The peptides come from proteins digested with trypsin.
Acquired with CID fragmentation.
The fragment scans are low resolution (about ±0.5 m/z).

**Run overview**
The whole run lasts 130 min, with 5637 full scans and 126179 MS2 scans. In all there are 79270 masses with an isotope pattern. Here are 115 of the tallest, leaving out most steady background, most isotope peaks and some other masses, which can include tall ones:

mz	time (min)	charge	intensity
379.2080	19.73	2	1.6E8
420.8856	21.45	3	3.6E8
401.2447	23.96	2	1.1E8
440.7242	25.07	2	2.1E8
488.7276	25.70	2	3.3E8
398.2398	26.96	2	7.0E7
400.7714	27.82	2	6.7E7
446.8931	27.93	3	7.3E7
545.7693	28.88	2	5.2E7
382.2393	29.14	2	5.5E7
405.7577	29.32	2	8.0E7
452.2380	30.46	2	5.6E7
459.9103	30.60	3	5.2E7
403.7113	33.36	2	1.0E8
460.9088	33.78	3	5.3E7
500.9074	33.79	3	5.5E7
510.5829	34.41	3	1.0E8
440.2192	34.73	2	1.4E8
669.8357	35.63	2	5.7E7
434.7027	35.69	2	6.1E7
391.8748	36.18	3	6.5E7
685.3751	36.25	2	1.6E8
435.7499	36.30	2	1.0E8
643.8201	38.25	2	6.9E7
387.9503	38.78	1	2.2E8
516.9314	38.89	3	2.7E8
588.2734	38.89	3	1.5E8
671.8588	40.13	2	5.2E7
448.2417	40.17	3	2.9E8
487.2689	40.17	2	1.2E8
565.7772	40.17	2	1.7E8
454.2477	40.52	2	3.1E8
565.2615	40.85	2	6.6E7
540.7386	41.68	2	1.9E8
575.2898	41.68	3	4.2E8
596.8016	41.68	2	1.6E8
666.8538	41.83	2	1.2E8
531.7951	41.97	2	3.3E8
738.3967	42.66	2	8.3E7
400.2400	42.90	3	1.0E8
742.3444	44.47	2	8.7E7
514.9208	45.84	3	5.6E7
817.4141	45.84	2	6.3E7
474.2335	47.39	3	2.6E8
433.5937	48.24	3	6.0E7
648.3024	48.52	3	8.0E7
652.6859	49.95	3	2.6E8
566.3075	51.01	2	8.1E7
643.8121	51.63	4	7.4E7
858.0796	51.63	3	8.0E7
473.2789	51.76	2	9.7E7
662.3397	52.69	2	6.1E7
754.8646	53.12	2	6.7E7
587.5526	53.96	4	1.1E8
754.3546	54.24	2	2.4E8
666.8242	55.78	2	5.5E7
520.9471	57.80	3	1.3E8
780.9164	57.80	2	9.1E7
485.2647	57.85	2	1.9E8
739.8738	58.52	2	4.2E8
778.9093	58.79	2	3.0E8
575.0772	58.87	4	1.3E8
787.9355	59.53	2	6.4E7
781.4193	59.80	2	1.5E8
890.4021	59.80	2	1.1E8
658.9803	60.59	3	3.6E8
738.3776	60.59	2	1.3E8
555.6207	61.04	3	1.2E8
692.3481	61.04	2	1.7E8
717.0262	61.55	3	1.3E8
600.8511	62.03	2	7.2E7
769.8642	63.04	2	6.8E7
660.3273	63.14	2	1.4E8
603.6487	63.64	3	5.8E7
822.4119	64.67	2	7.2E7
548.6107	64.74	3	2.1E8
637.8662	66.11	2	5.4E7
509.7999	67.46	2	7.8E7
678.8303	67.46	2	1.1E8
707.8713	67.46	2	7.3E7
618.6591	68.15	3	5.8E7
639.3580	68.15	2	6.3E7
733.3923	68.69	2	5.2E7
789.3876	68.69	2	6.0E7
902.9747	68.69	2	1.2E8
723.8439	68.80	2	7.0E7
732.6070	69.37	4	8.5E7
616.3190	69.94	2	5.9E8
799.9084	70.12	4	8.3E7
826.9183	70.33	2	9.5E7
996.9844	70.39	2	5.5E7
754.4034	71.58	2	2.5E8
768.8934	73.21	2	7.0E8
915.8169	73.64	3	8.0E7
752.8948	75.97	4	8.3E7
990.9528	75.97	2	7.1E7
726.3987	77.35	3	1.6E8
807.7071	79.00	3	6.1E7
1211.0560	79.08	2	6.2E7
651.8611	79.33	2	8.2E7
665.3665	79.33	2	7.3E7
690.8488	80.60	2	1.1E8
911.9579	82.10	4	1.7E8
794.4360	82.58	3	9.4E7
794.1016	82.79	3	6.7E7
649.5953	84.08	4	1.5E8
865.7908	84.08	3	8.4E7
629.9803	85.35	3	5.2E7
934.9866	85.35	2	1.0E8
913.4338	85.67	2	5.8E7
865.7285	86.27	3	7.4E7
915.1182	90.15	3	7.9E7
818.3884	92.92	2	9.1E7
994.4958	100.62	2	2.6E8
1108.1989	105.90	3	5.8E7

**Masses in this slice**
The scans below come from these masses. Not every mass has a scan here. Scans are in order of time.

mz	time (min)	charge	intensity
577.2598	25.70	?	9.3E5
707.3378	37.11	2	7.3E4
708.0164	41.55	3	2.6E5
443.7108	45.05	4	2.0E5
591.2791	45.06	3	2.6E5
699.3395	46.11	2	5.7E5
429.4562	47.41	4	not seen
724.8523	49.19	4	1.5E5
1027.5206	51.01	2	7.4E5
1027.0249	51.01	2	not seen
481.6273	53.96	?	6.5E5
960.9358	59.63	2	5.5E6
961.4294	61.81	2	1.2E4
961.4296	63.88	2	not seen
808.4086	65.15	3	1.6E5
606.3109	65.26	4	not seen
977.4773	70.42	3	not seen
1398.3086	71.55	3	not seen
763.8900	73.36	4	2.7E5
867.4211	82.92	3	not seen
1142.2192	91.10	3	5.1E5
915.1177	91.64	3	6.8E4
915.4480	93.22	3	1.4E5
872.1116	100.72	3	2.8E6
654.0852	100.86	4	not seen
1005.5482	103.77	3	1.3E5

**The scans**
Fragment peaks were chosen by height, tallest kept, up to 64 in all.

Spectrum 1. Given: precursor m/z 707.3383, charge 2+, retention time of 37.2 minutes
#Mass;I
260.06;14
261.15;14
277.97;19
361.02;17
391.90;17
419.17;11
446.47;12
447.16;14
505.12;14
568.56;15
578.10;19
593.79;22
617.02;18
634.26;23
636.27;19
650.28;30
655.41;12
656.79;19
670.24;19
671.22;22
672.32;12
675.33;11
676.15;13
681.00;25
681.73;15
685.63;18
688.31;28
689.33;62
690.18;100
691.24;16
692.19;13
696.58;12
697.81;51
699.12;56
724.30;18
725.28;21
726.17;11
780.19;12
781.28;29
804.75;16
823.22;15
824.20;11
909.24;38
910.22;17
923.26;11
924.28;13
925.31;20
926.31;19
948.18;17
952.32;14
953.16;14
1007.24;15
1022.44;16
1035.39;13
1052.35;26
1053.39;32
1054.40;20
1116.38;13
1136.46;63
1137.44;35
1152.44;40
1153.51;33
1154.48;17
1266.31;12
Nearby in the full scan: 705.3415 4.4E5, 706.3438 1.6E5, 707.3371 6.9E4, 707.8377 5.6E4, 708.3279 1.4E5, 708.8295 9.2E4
Possible sequences:
1) NYNLQM(+15.99)SGETLK	99%
Peaks accounted for:
b2-H2O or y2: 260.06
b2: 277.97
y3: 361.02
b4: 505.12
y6: 634.26
y11^2: 650.28
p-NH3^2: 699.12
b6: 780.19
y7: 781.28
y8: 909.24
y8+i: 910.22
b8: 924.28
y9: 1022.44
b9-H2O: 1035.39
b9: 1053.39
b9+i: 1054.40
y10: 1136.46
y10+i: 1137.44

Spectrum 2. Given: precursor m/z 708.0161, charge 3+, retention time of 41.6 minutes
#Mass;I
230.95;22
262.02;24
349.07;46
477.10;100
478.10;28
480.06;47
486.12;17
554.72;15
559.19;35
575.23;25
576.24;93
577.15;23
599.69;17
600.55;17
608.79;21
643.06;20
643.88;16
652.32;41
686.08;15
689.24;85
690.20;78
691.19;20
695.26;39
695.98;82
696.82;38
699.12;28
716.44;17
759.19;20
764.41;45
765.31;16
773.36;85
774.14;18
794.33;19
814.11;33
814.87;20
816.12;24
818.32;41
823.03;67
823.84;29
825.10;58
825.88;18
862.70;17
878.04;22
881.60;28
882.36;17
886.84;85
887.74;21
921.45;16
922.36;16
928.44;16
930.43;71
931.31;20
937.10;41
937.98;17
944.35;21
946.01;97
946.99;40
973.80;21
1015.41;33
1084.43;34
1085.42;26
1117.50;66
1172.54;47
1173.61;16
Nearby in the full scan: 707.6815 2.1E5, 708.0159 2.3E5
Possible sequences:
1) TEELN(+0.98)KEVASNSELVQSSR with an M+1 precursor	90%
Peaks accounted for:
b2: 230.95
y2: 262.02
y3: 349.07
y4: 477.10
y4+i: 478.10
y5: 576.24
y5+i: 577.15
b11-H2O^2: 599.69
b11^2: 608.79
b12^2: 652.32
y6: 689.24
b14-H2O^2: 764.41
b14^2: 773.36
y7: 818.32
b15^2: 823.03
y15^2: 825.10
b16-H2O^2: 878.04
y16^2: 881.60
b16^2: 886.84
b17-H2O^2: 921.45
b17^2: 930.43
b8: 944.35
y17^2: 946.01
b18^2: 973.80
b9: 1015.41

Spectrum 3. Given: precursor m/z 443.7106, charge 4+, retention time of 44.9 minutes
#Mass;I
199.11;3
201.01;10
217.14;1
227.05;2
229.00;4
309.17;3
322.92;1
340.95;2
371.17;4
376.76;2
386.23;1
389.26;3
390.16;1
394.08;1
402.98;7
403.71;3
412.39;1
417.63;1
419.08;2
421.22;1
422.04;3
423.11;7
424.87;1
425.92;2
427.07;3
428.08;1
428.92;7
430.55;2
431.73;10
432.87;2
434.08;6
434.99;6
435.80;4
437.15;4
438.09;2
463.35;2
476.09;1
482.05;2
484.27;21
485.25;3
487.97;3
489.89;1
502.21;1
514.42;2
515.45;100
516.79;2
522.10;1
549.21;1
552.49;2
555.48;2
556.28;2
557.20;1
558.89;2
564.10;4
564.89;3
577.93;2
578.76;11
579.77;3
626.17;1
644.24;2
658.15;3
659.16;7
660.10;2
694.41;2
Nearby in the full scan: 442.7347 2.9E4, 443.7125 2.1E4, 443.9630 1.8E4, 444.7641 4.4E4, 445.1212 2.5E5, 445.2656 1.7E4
Possible sequences:
1) DIRPYC(+57.02)YWDAEKR	90%
Peaks accounted for:
a2: 201.01
b2: 229.00
y7^2: 484.27
y11^3: 515.45

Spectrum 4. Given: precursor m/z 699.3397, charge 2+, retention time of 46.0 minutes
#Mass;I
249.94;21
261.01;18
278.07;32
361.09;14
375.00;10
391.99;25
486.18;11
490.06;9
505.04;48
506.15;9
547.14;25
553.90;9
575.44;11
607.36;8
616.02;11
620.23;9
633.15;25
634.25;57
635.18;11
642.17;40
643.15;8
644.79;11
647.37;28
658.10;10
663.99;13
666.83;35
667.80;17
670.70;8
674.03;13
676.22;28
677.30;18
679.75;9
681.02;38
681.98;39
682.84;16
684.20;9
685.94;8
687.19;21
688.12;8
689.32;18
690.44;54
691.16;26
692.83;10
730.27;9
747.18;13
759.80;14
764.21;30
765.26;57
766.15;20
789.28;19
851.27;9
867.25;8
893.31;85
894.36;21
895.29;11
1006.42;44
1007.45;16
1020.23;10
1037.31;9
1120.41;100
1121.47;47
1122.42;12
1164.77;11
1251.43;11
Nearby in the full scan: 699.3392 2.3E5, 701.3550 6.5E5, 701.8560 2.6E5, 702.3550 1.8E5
Against scan 1, this peptide measures about 16.00 Da lighter. Recurring here: scan 1's b2, b4, y3 and y6. Shifted by that mass: scan 1's b6 to 764.21, b9 to 1037.31, y7 to 765.26, y8 to 893.31, y9 to 1006.42.
Possible sequences:
1) NYNLQMSGETLK	99%
Peaks accounted for:
a2: 249.94
b2-NH3: 261.01
b2: 278.07
y3: 361.09
b3-NH3: 375.00
b3: 391.99
y4: 490.06
b4: 505.04
b4+i: 506.15
y5: 547.14
b5: 633.15
y6: 634.25
y6+i: 635.18
y11^2: 642.17
p-H2O^2: 690.44
b6-NH3: 747.18
b6: 764.21
y7: 765.26
y7+i: 766.15
b7: 851.27
y8: 893.31
y8+i: 894.36
y9: 1006.42
y9+i: 1007.45
b9-NH3: 1020.23
b9: 1037.31
y10: 1120.41
y10+i: 1121.47
b11: 1251.43

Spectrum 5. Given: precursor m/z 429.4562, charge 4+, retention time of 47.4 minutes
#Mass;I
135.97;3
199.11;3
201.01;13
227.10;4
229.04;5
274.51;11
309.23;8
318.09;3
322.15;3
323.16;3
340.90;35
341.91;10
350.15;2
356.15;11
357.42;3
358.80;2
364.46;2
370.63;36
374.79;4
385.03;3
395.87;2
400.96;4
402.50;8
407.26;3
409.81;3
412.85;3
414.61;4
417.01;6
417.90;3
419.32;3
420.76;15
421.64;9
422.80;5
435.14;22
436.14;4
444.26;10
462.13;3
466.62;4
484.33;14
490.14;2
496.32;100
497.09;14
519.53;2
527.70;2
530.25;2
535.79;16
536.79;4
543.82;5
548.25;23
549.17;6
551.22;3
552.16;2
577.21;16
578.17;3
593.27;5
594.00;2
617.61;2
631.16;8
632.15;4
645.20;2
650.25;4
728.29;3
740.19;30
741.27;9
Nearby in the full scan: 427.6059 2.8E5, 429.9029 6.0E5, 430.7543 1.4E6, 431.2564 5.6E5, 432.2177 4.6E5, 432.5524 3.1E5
Relative to scan 3, the neutral mass is about 57.02 Da lighter. Shared peaks include scan 3's b2 and y7^2. Moved by the same mass, divided by the ion's charge: scan 3's y11^3 to 496.32.
Possible sequences:
1) DIRPYCYWDAEKR	98%
Peaks accounted for:
a2: 201.01
b2: 229.04
y6^2: 402.50
y10^3: 444.26
y7^2: 484.33
y11^3: 496.32
y8^2: 535.79
b5: 645.20

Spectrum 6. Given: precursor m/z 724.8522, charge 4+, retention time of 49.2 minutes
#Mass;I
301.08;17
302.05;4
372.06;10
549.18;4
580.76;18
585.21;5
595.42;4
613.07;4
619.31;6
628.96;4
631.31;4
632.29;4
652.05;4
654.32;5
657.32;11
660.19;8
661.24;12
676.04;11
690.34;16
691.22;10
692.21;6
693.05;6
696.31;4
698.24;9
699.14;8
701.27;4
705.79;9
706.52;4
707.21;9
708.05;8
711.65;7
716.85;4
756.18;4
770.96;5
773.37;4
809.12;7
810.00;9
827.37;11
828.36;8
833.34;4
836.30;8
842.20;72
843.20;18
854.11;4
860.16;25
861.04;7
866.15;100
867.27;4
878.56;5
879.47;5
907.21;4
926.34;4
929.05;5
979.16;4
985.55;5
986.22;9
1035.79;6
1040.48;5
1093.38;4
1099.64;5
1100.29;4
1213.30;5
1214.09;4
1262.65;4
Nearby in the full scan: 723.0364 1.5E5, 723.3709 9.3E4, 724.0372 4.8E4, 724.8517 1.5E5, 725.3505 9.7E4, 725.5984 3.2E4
Possible sequences:
1) NHKEEMSQLTGQNSGDVNVEINVAPGK with an M+1 precursor	65%
2) NHKEEMSQLTGQN(+0.98)SGDVNVEINVAPGK	10%
3) N(+0.98)HKEEMSQLTGQNSGDVNVEINVAPGK	5%
4) other	20%
Fragments explained for the first candidate:
y3: 301.08
y4: 372.06
b9^2: 549.18
y6: 585.21
b18^3: 657.32
b19^3: 690.34
y7: 698.24
y8: 827.37
b23^3: 842.20
b24^3: 866.15
y9: 926.34
b18^2: 985.55
y10: 1040.48
b23^2: 1262.65

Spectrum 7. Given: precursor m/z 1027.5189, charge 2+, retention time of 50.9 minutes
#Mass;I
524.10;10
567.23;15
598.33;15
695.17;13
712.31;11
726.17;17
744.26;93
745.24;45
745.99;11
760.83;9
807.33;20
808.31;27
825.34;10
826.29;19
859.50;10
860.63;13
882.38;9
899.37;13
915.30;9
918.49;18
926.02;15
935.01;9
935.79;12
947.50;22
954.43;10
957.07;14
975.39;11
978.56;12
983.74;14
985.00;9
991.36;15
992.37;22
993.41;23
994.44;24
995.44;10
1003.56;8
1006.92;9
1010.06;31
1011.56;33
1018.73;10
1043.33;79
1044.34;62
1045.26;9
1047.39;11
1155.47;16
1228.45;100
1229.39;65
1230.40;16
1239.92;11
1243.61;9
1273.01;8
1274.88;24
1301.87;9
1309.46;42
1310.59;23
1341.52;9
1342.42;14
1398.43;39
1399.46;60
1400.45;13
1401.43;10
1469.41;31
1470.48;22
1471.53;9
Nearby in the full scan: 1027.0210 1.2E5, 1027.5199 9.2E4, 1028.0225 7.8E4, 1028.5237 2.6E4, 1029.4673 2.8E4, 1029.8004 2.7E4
Possible sequences:
1) IAATNLAGIGQPSDPSEHFK with an M+1 precursor	85%
2) other	15%
Peaks accounted for:
b6-NH3: 567.23
b8-NH3: 695.17
b8: 712.31
y6-H2O or y14-H2O^2: 726.17
y6: 744.26
y6+i: 745.24
b9-H2O: 807.33
b9-NH3: 808.31
b9: 825.34
b10: 882.38
y17^2: 899.37
y18^2: 935.01
b11-H2O: 992.37
b11-NH3: 993.41
y9: 1043.33
y9+i: 1044.34
y11: 1228.45
y11+i: 1229.39
b14: 1309.46
b14+i: 1310.59
y12: 1341.52
y13: 1398.43
y14: 1469.41
y14+i: 1470.48

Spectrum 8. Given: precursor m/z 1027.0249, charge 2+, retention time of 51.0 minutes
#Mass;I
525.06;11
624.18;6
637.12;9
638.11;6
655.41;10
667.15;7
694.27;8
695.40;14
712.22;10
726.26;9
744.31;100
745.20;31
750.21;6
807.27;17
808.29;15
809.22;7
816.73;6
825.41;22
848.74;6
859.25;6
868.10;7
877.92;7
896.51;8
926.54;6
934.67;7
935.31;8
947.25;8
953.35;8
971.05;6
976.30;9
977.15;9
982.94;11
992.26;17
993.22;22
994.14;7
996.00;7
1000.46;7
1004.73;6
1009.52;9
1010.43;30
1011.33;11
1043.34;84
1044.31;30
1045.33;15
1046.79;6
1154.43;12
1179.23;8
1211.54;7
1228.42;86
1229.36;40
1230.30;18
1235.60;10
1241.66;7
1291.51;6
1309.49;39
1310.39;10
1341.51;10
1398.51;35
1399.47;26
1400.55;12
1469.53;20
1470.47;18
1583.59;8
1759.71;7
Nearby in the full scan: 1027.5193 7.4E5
Possible sequences:
1) IAATNLAGIGQPSDPSEHFK	99%
Peaks accounted for:
b7-H2O: 637.12
b8-H2O: 694.27
b8: 712.22
y6-H2O or y14-H2O^2: 726.26
y6: 744.31
y6+i: 745.20
b9-H2O: 807.27
b9: 825.41
y16^2: 848.74
y7: 859.25
y18^2: 935.31
b11: 1010.43
b11+i: 1011.33
y9: 1043.34
y9+i: 1044.31
y10-NH3: 1154.43
y11-NH3: 1211.54
y11: 1228.42
y11+i: 1229.36
b14-H2O: 1291.51
b14: 1309.49
b14+i: 1310.39
y12: 1341.51
y13: 1398.51
y13+i: 1399.47
y14: 1469.53
y14+i: 1470.47
b18: 1759.71

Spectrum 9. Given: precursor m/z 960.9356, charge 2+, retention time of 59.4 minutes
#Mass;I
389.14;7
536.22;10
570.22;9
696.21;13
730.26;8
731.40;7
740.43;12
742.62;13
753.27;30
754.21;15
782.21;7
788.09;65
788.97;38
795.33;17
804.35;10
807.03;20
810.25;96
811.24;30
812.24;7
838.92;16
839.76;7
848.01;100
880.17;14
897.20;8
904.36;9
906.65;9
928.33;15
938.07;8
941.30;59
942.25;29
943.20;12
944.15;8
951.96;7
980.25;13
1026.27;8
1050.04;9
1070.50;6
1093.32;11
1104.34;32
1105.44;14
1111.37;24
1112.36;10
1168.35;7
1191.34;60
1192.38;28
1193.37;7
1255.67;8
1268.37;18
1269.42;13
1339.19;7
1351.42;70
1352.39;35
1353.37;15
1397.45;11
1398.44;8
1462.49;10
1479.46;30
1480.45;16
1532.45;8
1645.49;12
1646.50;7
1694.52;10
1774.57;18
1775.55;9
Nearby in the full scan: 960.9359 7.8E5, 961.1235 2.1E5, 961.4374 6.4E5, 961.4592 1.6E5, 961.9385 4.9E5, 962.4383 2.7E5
Possible sequences:
1) LLSQQC(+57.02)SYMGGC(+57.02)FLEK	99%
Peaks accounted for:
y3: 389.14
y4: 536.22
b5: 570.22
y5: 696.21
b6: 730.26
y12^2: 740.43
y6: 753.27
y6+i: 754.21
y13-H2O^2: 795.33
y13^2: 804.35
y7: 810.25
y7+i: 811.24
y14-H2O^2: 838.92
y14^2: 848.01
y15^2: 904.36
y8: 941.30
y8+i: 942.25
p-H2O^2: 951.96
b8: 980.25
b9-H2O: 1093.32
y9: 1104.34
y9+i: 1105.44
b9: 1111.37
b9+i: 1112.36
b10: 1168.35
y10: 1191.34
y10+i: 1192.38
y11: 1351.42
y11+i: 1352.39
y12-NH3: 1462.49
y12: 1479.46
y12+i: 1480.45
b13: 1532.45
b14: 1645.49
b14+i: 1646.50
y14: 1694.52
b15: 1774.57
b15+i: 1775.55

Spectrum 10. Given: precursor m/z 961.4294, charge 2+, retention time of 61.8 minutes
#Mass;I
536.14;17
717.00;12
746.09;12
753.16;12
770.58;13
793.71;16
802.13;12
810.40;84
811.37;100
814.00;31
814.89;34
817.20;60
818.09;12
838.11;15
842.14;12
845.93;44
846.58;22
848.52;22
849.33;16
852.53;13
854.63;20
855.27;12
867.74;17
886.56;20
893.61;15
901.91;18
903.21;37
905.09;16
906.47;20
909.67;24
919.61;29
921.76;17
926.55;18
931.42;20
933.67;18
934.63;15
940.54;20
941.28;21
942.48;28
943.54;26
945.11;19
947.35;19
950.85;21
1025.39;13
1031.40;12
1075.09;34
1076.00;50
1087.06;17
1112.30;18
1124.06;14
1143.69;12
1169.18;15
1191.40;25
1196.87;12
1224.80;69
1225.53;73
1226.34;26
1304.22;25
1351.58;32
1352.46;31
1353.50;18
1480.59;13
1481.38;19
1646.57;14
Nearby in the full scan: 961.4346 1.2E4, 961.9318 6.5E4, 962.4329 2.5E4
Compared with scan 9, this peptide measures about 0.99 Da heavier. Shared peaks include scan 9's y4, y6, y7, y8, y10 and y11.
Possible sequences:
1) LLSQQ(+0.98)C(+57.02)SYMGGC(+57.02)FLEK	90%
2) LLSQ(+0.98)QC(+57.02)SYMGGC(+57.02)FLEK	10%
Fragments explained for the first candidate:
y4: 536.14
y6: 753.16
y7: 810.40
y14^2: 848.52
y15^2: 905.09
y8: 941.28
b9: 1112.30
y10: 1191.40
y11: 1351.58
y11+i: 1352.46
y12: 1480.59
b14: 1646.57

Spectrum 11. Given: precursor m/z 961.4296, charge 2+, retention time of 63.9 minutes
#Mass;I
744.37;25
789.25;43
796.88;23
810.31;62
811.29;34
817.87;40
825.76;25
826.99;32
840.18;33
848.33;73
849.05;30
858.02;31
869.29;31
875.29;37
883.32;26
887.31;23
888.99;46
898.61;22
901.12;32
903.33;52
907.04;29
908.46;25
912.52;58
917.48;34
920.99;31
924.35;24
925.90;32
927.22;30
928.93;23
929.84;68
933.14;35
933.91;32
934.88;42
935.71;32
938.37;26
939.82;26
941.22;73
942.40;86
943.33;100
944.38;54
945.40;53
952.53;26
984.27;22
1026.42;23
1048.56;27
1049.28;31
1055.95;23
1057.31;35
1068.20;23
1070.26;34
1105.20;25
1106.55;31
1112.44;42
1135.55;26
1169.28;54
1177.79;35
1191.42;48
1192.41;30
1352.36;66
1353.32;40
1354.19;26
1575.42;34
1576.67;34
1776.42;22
Possible sequences:
1) LLSQ(+0.98)QC(+57.02)SYMGGC(+57.02)FLEK	15%
2) LLSQQ(+0.98)C(+57.02)SYMGGC(+57.02)FLEK	15%
3) other	70%
Fragments explained for the first candidate:
y7: 810.31
y7+i: 811.29
y14^2: 848.33
y8-NH3: 924.35
y8: 941.22
p-H2O^2: 952.53
b9: 1112.44
y10: 1191.42
y10+i: 1192.41

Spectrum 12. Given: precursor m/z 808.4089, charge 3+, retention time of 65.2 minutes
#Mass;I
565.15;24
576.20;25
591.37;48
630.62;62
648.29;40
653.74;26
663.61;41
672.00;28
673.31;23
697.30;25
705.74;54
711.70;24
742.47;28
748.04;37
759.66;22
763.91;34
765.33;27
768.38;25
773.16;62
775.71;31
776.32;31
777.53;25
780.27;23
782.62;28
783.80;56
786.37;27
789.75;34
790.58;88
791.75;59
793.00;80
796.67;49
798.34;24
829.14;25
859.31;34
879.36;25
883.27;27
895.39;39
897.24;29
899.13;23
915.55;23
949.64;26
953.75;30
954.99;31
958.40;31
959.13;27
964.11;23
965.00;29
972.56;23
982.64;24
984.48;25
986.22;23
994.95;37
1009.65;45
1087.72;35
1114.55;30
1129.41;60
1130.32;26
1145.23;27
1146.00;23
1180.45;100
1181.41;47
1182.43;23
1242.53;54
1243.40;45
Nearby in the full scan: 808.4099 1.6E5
Possible sequences: none found

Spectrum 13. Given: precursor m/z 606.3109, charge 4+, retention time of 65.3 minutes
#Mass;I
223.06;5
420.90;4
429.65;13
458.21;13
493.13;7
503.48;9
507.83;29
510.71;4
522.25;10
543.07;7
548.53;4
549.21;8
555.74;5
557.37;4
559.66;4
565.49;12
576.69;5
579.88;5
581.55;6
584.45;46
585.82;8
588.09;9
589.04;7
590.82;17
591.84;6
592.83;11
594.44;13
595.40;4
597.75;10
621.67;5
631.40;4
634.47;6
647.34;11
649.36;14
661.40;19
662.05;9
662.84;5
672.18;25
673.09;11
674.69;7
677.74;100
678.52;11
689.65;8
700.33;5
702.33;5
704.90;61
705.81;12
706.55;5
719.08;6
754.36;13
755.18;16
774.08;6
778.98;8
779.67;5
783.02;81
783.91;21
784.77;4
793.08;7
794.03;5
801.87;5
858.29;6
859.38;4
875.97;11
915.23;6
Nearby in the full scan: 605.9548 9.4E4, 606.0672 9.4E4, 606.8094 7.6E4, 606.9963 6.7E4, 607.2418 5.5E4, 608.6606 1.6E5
Possible sequences:
1) RIDSAEWGVDLPSVEAQLGSHR	90%
Peaks accounted for:
b7^2: 429.65
b8^2: 458.21
y14^3: 503.48
b9^2: 507.83
b10^2: 565.49
y16^3: 584.45
y11^2: 590.82
y12^2: 647.34
b12-H2O^2: 661.40
b6: 672.18
b6+i: 673.09
y13^2: 704.90
y14^2 or b14-H2O^2: 754.36
y15^2: 783.02
b7: 858.29
b7+i: 859.38
y16^2: 875.97

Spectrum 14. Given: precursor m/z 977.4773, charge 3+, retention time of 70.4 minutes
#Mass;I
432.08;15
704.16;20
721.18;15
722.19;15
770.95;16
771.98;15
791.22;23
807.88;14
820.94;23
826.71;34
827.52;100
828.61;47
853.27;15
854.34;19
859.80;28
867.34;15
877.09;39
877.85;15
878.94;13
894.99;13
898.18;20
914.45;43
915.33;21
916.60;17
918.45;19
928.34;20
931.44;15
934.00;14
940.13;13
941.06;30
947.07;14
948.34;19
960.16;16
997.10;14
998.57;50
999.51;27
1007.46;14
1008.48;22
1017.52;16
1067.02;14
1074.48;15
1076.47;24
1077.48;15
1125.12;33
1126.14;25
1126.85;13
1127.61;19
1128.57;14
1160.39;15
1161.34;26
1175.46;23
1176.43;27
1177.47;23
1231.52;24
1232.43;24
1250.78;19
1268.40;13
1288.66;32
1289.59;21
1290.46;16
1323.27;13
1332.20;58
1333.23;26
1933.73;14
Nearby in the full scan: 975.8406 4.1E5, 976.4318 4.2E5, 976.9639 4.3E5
Possible sequences: unknown

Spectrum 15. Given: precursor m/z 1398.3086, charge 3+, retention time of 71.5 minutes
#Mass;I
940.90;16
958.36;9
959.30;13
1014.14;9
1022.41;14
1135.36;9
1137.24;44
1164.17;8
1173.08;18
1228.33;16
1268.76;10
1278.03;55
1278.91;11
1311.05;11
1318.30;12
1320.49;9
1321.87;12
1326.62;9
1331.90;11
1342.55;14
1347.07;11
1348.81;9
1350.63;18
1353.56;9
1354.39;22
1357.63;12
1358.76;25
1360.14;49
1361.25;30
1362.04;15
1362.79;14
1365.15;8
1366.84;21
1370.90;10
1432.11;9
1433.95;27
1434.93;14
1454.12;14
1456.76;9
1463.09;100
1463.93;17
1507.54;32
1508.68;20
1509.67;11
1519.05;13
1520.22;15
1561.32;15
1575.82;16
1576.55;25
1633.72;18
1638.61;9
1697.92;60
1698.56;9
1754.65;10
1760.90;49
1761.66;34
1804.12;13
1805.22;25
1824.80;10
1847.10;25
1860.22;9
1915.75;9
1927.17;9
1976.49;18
Possible sequences:
1) IQVDESPSADLLGSPEPLATQQPQEEEEHC(+57.02)ASSMPWAK with an M+1 precursor	45%
2) IQVDESPSADLLGSPEPLATQ(+0.98)QPQEEEEHC(+57.02)ASSMPWAK	30%
3) IQVDESPSADLLGSPEPLATQQ(+0.98)PQEEEEHC(+57.02)ASSMPWAK	5%
4) other	20%
Fragments explained for the first candidate:
y17^2: 1022.41
y19^2: 1137.24
b12 or y22-H2O^2: 1268.76
y22^2: 1278.03
y23^2: 1342.55
y26^2: 1463.09
y27^2: 1519.05
y28^2: 1575.82
y29^2: 1633.72
b16: 1638.61
y32^2: 1760.90
y16: 1915.75

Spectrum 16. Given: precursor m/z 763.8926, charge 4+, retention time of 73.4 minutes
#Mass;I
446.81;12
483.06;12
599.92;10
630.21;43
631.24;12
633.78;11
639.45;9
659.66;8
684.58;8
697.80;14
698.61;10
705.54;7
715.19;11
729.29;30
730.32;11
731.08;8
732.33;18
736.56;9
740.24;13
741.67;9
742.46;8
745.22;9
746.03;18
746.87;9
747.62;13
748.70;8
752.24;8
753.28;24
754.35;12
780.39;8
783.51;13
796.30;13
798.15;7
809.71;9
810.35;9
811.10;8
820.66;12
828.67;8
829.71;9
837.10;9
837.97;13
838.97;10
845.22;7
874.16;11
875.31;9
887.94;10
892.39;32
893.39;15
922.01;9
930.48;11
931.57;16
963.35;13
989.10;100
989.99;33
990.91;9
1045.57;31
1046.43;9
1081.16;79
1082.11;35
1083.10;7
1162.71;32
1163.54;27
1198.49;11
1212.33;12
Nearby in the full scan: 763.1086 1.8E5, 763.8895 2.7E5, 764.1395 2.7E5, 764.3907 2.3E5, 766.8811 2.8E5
Possible sequences:
1) VGWARPELRPDVELGADDLAYVFNGHR	99%
Peaks accounted for:
y4: 483.06
y5: 630.21
y5+i: 631.24
b11^2: 639.45
y6: 729.29
y6+i: 730.32
b13^2 or y20^3: 753.28
b7: 796.30
b14^2: 810.35
y22^3: 828.67
b16^2: 874.16
y7: 892.39
y7+i: 893.39
b17^2: 931.57
y8: 963.35
b18^2: 989.10
b19^2: 1045.57
b20^2: 1081.16
b21^2 or b10: 1162.71
b22^2: 1212.33

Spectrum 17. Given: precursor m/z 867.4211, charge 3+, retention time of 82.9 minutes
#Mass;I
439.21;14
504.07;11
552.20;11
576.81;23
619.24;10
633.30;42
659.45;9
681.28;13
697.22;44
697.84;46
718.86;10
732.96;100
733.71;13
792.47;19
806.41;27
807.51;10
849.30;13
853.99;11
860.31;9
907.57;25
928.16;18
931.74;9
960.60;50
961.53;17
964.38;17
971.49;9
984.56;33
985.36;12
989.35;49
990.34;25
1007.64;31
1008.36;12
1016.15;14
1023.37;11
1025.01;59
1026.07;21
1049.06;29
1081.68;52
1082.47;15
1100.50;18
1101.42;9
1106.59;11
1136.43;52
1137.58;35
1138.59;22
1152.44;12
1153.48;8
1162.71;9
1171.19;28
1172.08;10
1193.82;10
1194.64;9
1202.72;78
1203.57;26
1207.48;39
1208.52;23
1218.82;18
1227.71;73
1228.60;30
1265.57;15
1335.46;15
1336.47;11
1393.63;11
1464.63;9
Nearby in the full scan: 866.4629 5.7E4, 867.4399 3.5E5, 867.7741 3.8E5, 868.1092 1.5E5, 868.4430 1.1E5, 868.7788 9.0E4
Possible sequences:
1) IIQ(+0.98)YIVEM(+15.99)QAKNTDKWSEC(+57.02)AR	10%
2) IIQYIVEM(+15.99)QAKN(+0.98)TDKWSEC(+57.02)AR	10%
3) IIQYIVEM(+15.99)Q(+0.98)AKNTDKWSEC(+57.02)AR	5%
4) other	75%
Fragments explained for the first candidate:
y9^2: 576.81
y11^2: 697.84
b7: 860.31
b8: 1007.64
y9: 1152.44
y9+i: 1153.48

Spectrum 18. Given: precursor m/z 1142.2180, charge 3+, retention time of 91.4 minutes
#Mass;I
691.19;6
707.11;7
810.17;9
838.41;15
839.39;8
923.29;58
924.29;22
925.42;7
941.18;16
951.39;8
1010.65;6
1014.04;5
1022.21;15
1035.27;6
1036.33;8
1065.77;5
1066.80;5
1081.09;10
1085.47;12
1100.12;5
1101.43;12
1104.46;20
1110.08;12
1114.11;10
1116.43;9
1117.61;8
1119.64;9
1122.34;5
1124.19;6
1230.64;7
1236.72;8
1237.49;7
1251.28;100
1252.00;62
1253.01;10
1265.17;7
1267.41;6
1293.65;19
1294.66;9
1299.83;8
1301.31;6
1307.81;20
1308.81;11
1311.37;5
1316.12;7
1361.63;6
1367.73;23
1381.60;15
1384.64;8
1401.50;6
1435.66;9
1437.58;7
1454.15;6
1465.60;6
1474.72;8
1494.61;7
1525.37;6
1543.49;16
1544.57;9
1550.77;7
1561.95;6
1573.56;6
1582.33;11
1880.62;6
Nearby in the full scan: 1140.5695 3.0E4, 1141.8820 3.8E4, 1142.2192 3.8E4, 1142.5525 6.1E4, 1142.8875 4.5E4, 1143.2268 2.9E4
Possible sequences:
1) SHNTDAALLPC(+57.02)ISYPAFALDDEALFSQTLDK with an M+1 precursor	70%
2) SHN(+0.98)TDAALLPC(+57.02)ISYPAFALDDEALFSQTLDK	15%
3) other	15%
Fragments explained for the first candidate:
b8: 810.17
y7: 838.41
y7+i: 839.39
b9: 923.29
b9+i: 924.29
y17^2: 941.18
y8: 951.39
b19^2 or y18^2: 1022.21
y19^2: 1065.77
y20^2: 1122.34
y22^2: 1251.28
b24^2 or b12: 1293.65
y23^2: 1307.81
y12: 1381.60
y26^2: 1435.66
b27-H2O^2: 1465.60
b27^2: 1474.72
y13: 1494.61
b14 or y28^2: 1543.49

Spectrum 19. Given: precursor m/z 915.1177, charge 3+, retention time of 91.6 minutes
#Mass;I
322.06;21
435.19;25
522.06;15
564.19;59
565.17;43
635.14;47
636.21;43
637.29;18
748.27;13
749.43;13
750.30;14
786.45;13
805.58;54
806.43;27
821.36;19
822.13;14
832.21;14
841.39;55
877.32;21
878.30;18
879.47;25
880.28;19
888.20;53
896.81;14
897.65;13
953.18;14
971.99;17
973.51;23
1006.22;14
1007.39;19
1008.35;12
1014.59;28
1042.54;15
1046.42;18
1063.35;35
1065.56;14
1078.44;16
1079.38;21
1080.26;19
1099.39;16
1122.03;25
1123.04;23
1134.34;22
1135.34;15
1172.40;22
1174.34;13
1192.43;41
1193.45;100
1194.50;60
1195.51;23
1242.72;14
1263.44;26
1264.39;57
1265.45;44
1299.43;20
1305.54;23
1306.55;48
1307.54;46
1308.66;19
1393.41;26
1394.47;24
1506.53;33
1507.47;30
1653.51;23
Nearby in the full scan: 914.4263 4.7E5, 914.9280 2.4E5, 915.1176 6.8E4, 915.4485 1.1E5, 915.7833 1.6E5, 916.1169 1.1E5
Possible sequences:
1) DATNVGDEGGFAPNILENNEALELLK	60%
2) other	40%
Peaks accounted for:
b16^2: 786.45
y14^2: 805.58
y15-H2O^2: 832.21
y15^2 or b9-H2O: 841.39
y18^2: 971.99
b11-NH3: 1046.42
b11: 1063.35
b12: 1134.34
b12+i: 1135.34
y10: 1172.40
b24^2: 1242.72
b25^2: 1299.43

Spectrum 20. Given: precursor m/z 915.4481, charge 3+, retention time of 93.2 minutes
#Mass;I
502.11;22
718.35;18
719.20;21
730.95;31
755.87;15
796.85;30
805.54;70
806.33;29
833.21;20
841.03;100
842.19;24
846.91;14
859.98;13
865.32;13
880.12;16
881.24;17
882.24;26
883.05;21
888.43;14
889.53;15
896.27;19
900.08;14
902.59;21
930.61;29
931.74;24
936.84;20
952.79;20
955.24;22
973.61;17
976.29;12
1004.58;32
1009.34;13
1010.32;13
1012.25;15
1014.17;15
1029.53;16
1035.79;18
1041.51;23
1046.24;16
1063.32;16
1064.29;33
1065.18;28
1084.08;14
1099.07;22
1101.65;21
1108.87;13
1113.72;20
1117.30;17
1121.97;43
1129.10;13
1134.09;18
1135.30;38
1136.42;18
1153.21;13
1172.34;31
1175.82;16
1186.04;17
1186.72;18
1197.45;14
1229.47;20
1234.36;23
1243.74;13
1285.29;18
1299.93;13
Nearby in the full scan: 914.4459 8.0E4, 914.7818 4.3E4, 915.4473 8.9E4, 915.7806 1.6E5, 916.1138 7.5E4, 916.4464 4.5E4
Possible sequences:
1) DATN(+0.98)VGDEGGFAPNILENNEALELLK	45%
2) DATNVGDEGGFAPNILENNEALELLK with an M+1 precursor	5%
3) other	50%
Fragments explained for the first candidate:
b5 or y4: 502.11
y14^2: 805.54
y15^2: 841.03
b11-H2O: 1046.24
b11: 1064.29
b11+i: 1065.18
b12-H2O: 1117.30
y21^2 or b22^2: 1121.97
b12: 1135.30
b12+i: 1136.42
y10: 1172.34
y23^2: 1229.47

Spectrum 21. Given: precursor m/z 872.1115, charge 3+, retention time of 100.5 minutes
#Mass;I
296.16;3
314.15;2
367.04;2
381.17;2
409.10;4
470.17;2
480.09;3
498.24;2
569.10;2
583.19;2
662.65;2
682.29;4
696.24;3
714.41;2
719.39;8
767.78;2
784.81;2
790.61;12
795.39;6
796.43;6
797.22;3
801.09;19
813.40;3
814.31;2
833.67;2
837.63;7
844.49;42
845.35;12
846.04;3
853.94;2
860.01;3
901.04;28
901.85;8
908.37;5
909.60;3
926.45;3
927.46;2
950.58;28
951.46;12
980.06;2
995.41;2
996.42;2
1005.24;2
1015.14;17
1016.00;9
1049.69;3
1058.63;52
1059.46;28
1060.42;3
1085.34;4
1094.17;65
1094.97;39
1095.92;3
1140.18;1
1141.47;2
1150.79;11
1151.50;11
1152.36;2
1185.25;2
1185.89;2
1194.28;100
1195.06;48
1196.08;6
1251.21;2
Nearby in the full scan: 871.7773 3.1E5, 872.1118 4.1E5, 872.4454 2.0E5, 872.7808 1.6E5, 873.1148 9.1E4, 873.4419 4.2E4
Possible sequences:
1) LLSIASEVLSYLQAYEEASHYAR with an M+1 precursor	90%
Peaks accounted for:
b3-H2O: 296.16
b3: 314.15
b5: 498.24
y12^2: 719.39
y21-H2O^3: 790.61
b8-H2O: 795.39
y13^2: 801.09
b8: 813.40
b8+i: 814.31
y14^2: 844.49
y15^2: 901.04
b9: 926.45
b9+i: 927.46
y16^2: 950.58
y17^2: 1015.14
y18^2: 1058.63
y19^2: 1094.17
y20^2: 1150.79
y21^2: 1194.28

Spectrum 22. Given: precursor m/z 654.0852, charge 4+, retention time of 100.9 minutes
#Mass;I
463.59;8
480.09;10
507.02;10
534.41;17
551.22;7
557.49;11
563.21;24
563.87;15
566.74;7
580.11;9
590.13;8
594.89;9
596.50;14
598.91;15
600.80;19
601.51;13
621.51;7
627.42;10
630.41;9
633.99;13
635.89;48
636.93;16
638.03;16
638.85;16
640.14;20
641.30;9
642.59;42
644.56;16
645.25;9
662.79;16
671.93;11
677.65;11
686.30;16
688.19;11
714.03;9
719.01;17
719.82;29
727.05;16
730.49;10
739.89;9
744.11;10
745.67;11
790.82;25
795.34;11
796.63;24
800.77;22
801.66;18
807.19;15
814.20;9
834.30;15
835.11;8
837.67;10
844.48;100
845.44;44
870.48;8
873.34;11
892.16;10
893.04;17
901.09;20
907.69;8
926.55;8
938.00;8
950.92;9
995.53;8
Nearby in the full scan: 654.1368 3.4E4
Possible sequences:
1) LLSIASEVLSYLQAYEEASHYAR	90%
Peaks accounted for:
y11^2: 662.79
y14^2: 844.48
y15^2: 901.09
b9: 926.55
b10-H2O: 995.53

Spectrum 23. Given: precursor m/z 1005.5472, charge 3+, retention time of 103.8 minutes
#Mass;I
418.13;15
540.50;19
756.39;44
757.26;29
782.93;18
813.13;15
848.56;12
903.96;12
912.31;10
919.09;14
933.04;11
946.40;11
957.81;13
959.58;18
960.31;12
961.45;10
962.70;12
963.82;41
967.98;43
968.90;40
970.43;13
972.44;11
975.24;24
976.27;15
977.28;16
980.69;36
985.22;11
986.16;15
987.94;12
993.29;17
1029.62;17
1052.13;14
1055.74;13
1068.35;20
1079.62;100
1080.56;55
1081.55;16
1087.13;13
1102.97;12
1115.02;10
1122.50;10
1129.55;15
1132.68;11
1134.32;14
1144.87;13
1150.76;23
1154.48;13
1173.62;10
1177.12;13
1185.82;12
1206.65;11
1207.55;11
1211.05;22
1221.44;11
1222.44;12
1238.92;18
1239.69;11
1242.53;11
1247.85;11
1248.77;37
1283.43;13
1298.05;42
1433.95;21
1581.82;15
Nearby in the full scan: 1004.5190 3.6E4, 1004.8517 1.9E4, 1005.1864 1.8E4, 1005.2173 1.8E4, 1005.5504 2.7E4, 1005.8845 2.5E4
Possible sequences:
1) EQYEQILAFVQGTVAEGAPIIPISAQLK with an M+1 precursor	85%
2) other	15%
Peaks accounted for:
y10^2: 540.50
y7: 756.39
b16^2: 903.96
y19^2: 946.40
b18^2: 967.98
b8: 975.24
b8+i: 976.27
y21^2: 1055.74
y10: 1079.62
y10+i: 1080.56
b9: 1122.50
b21^2: 1129.55
y11-H2O: 1132.68
y11: 1150.76
y12: 1207.55
b10: 1221.44

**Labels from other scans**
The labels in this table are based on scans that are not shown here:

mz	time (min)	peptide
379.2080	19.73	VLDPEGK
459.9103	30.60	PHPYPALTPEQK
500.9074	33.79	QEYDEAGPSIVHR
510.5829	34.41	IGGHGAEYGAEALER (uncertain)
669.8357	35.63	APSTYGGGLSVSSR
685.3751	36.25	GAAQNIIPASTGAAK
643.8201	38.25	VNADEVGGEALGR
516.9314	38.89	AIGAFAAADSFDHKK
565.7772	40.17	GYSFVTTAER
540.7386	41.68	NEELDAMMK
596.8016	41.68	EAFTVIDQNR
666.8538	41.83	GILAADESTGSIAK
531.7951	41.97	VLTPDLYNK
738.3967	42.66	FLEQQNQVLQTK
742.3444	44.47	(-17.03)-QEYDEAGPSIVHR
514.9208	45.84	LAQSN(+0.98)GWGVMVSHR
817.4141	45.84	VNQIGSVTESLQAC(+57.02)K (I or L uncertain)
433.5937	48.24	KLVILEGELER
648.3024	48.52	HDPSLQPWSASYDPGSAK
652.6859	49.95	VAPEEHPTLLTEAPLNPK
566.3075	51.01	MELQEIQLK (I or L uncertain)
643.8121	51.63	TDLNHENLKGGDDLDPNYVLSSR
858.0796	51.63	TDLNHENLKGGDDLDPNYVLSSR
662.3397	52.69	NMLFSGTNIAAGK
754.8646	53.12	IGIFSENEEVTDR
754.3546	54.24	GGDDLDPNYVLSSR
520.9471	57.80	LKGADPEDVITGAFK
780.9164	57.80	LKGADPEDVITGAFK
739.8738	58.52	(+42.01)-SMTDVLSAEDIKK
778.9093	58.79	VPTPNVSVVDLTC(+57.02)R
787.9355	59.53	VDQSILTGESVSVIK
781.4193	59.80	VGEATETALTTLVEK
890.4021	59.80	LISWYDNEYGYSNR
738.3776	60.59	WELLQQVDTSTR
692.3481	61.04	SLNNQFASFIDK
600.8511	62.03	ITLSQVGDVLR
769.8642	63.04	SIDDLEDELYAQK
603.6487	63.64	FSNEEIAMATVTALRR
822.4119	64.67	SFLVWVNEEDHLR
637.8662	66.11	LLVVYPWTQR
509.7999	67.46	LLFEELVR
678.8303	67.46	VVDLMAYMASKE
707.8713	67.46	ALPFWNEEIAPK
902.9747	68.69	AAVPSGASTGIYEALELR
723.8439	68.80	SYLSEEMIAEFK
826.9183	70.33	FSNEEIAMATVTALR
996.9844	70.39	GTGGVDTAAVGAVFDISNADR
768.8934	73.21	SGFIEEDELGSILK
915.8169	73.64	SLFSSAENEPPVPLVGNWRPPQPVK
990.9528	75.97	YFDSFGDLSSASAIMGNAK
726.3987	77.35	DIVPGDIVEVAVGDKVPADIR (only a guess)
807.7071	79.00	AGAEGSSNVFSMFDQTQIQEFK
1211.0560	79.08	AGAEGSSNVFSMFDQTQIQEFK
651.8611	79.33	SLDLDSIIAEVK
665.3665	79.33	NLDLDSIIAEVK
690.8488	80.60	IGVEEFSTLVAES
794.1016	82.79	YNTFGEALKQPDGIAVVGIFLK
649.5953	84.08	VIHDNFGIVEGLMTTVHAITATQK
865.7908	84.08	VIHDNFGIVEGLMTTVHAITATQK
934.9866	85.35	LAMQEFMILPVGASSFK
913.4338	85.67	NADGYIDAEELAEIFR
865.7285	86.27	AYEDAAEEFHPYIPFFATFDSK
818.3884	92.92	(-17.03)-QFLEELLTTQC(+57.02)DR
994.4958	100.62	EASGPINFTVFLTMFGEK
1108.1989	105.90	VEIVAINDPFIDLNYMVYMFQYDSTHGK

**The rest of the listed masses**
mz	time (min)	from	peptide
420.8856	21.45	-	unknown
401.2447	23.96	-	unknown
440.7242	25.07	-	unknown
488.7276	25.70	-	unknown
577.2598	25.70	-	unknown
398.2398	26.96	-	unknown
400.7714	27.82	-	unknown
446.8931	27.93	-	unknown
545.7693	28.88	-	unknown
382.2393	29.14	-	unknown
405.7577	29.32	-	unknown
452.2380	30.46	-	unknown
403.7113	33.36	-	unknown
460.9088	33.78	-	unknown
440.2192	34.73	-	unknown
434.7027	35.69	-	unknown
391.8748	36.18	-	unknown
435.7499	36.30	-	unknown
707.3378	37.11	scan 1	NYNLQM(+15.99)SGETLK
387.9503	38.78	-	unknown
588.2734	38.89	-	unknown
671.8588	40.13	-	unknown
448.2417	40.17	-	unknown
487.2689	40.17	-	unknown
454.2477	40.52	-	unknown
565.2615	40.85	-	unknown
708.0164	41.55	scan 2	TEELN(+0.98)KEVASNSELVQSSR with an M+1 precursor
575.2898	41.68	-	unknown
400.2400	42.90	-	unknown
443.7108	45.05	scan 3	DIRPYC(+57.02)YWDAEKR
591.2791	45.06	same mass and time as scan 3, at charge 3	DIRPYC(+57.02)YWDAEKR
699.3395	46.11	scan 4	NYNLQMSGETLK
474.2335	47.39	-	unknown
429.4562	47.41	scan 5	DIRPYCYWDAEKR
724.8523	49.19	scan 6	NHKEEMSQLTGQNSGDVNVEINVAPGK with an M+1 precursor (uncertain)
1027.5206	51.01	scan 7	IAATNLAGIGQPSDPSEHFK with an M+1 precursor
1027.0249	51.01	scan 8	IAATNLAGIGQPSDPSEHFK
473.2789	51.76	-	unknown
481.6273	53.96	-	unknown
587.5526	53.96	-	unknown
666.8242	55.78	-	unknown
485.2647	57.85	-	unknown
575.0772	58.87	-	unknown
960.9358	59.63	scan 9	LLSQQC(+57.02)SYMGGC(+57.02)FLEK
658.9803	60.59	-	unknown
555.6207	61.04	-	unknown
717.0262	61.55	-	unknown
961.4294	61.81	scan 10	LLSQQ(+0.98)C(+57.02)SYMGGC(+57.02)FLEK (site uncertain)
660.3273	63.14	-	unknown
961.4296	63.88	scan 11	LLSQ(+0.98)QC(+57.02)SYMGGC(+57.02)FLEK (only a guess)
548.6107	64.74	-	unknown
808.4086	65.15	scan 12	unknown
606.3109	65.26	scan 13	RIDSAEWGVDLPSVEAQLGSHR
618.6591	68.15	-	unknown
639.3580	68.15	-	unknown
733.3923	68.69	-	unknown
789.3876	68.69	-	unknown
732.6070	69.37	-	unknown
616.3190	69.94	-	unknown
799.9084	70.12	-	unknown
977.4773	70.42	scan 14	unknown
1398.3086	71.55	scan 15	IQVDESPSADLLGSPEPLATQQPQEEEEHC(+57.02)ASSMPWAK with an M+1 precursor (modification uncertain)
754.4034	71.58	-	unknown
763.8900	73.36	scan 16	VGWARPELRPDVELGADDLAYVFNGHR
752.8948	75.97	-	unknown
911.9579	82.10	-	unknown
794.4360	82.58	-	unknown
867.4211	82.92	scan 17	IIQ(+0.98)YIVEM(+15.99)QAKNTDKWSEC(+57.02)AR (only a guess)
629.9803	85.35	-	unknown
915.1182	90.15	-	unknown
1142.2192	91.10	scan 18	SHNTDAALLPC(+57.02)ISYPAFALDDEALFSQTLDK with an M+1 precursor (uncertain)
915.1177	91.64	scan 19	DATNVGDEGGFAPNILENNEALELLK (uncertain)
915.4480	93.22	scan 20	DATN(+0.98)VGDEGGFAPNILENNEALELLK (only a guess)
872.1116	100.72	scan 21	LLSIASEVLSYLQAYEEASHYAR with an M+1 precursor
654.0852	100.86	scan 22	LLSIASEVLSYLQAYEEASHYAR
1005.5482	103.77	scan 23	EQYEQILAFVQGTVAEGAPIIPISAQLK with an M+1 precursor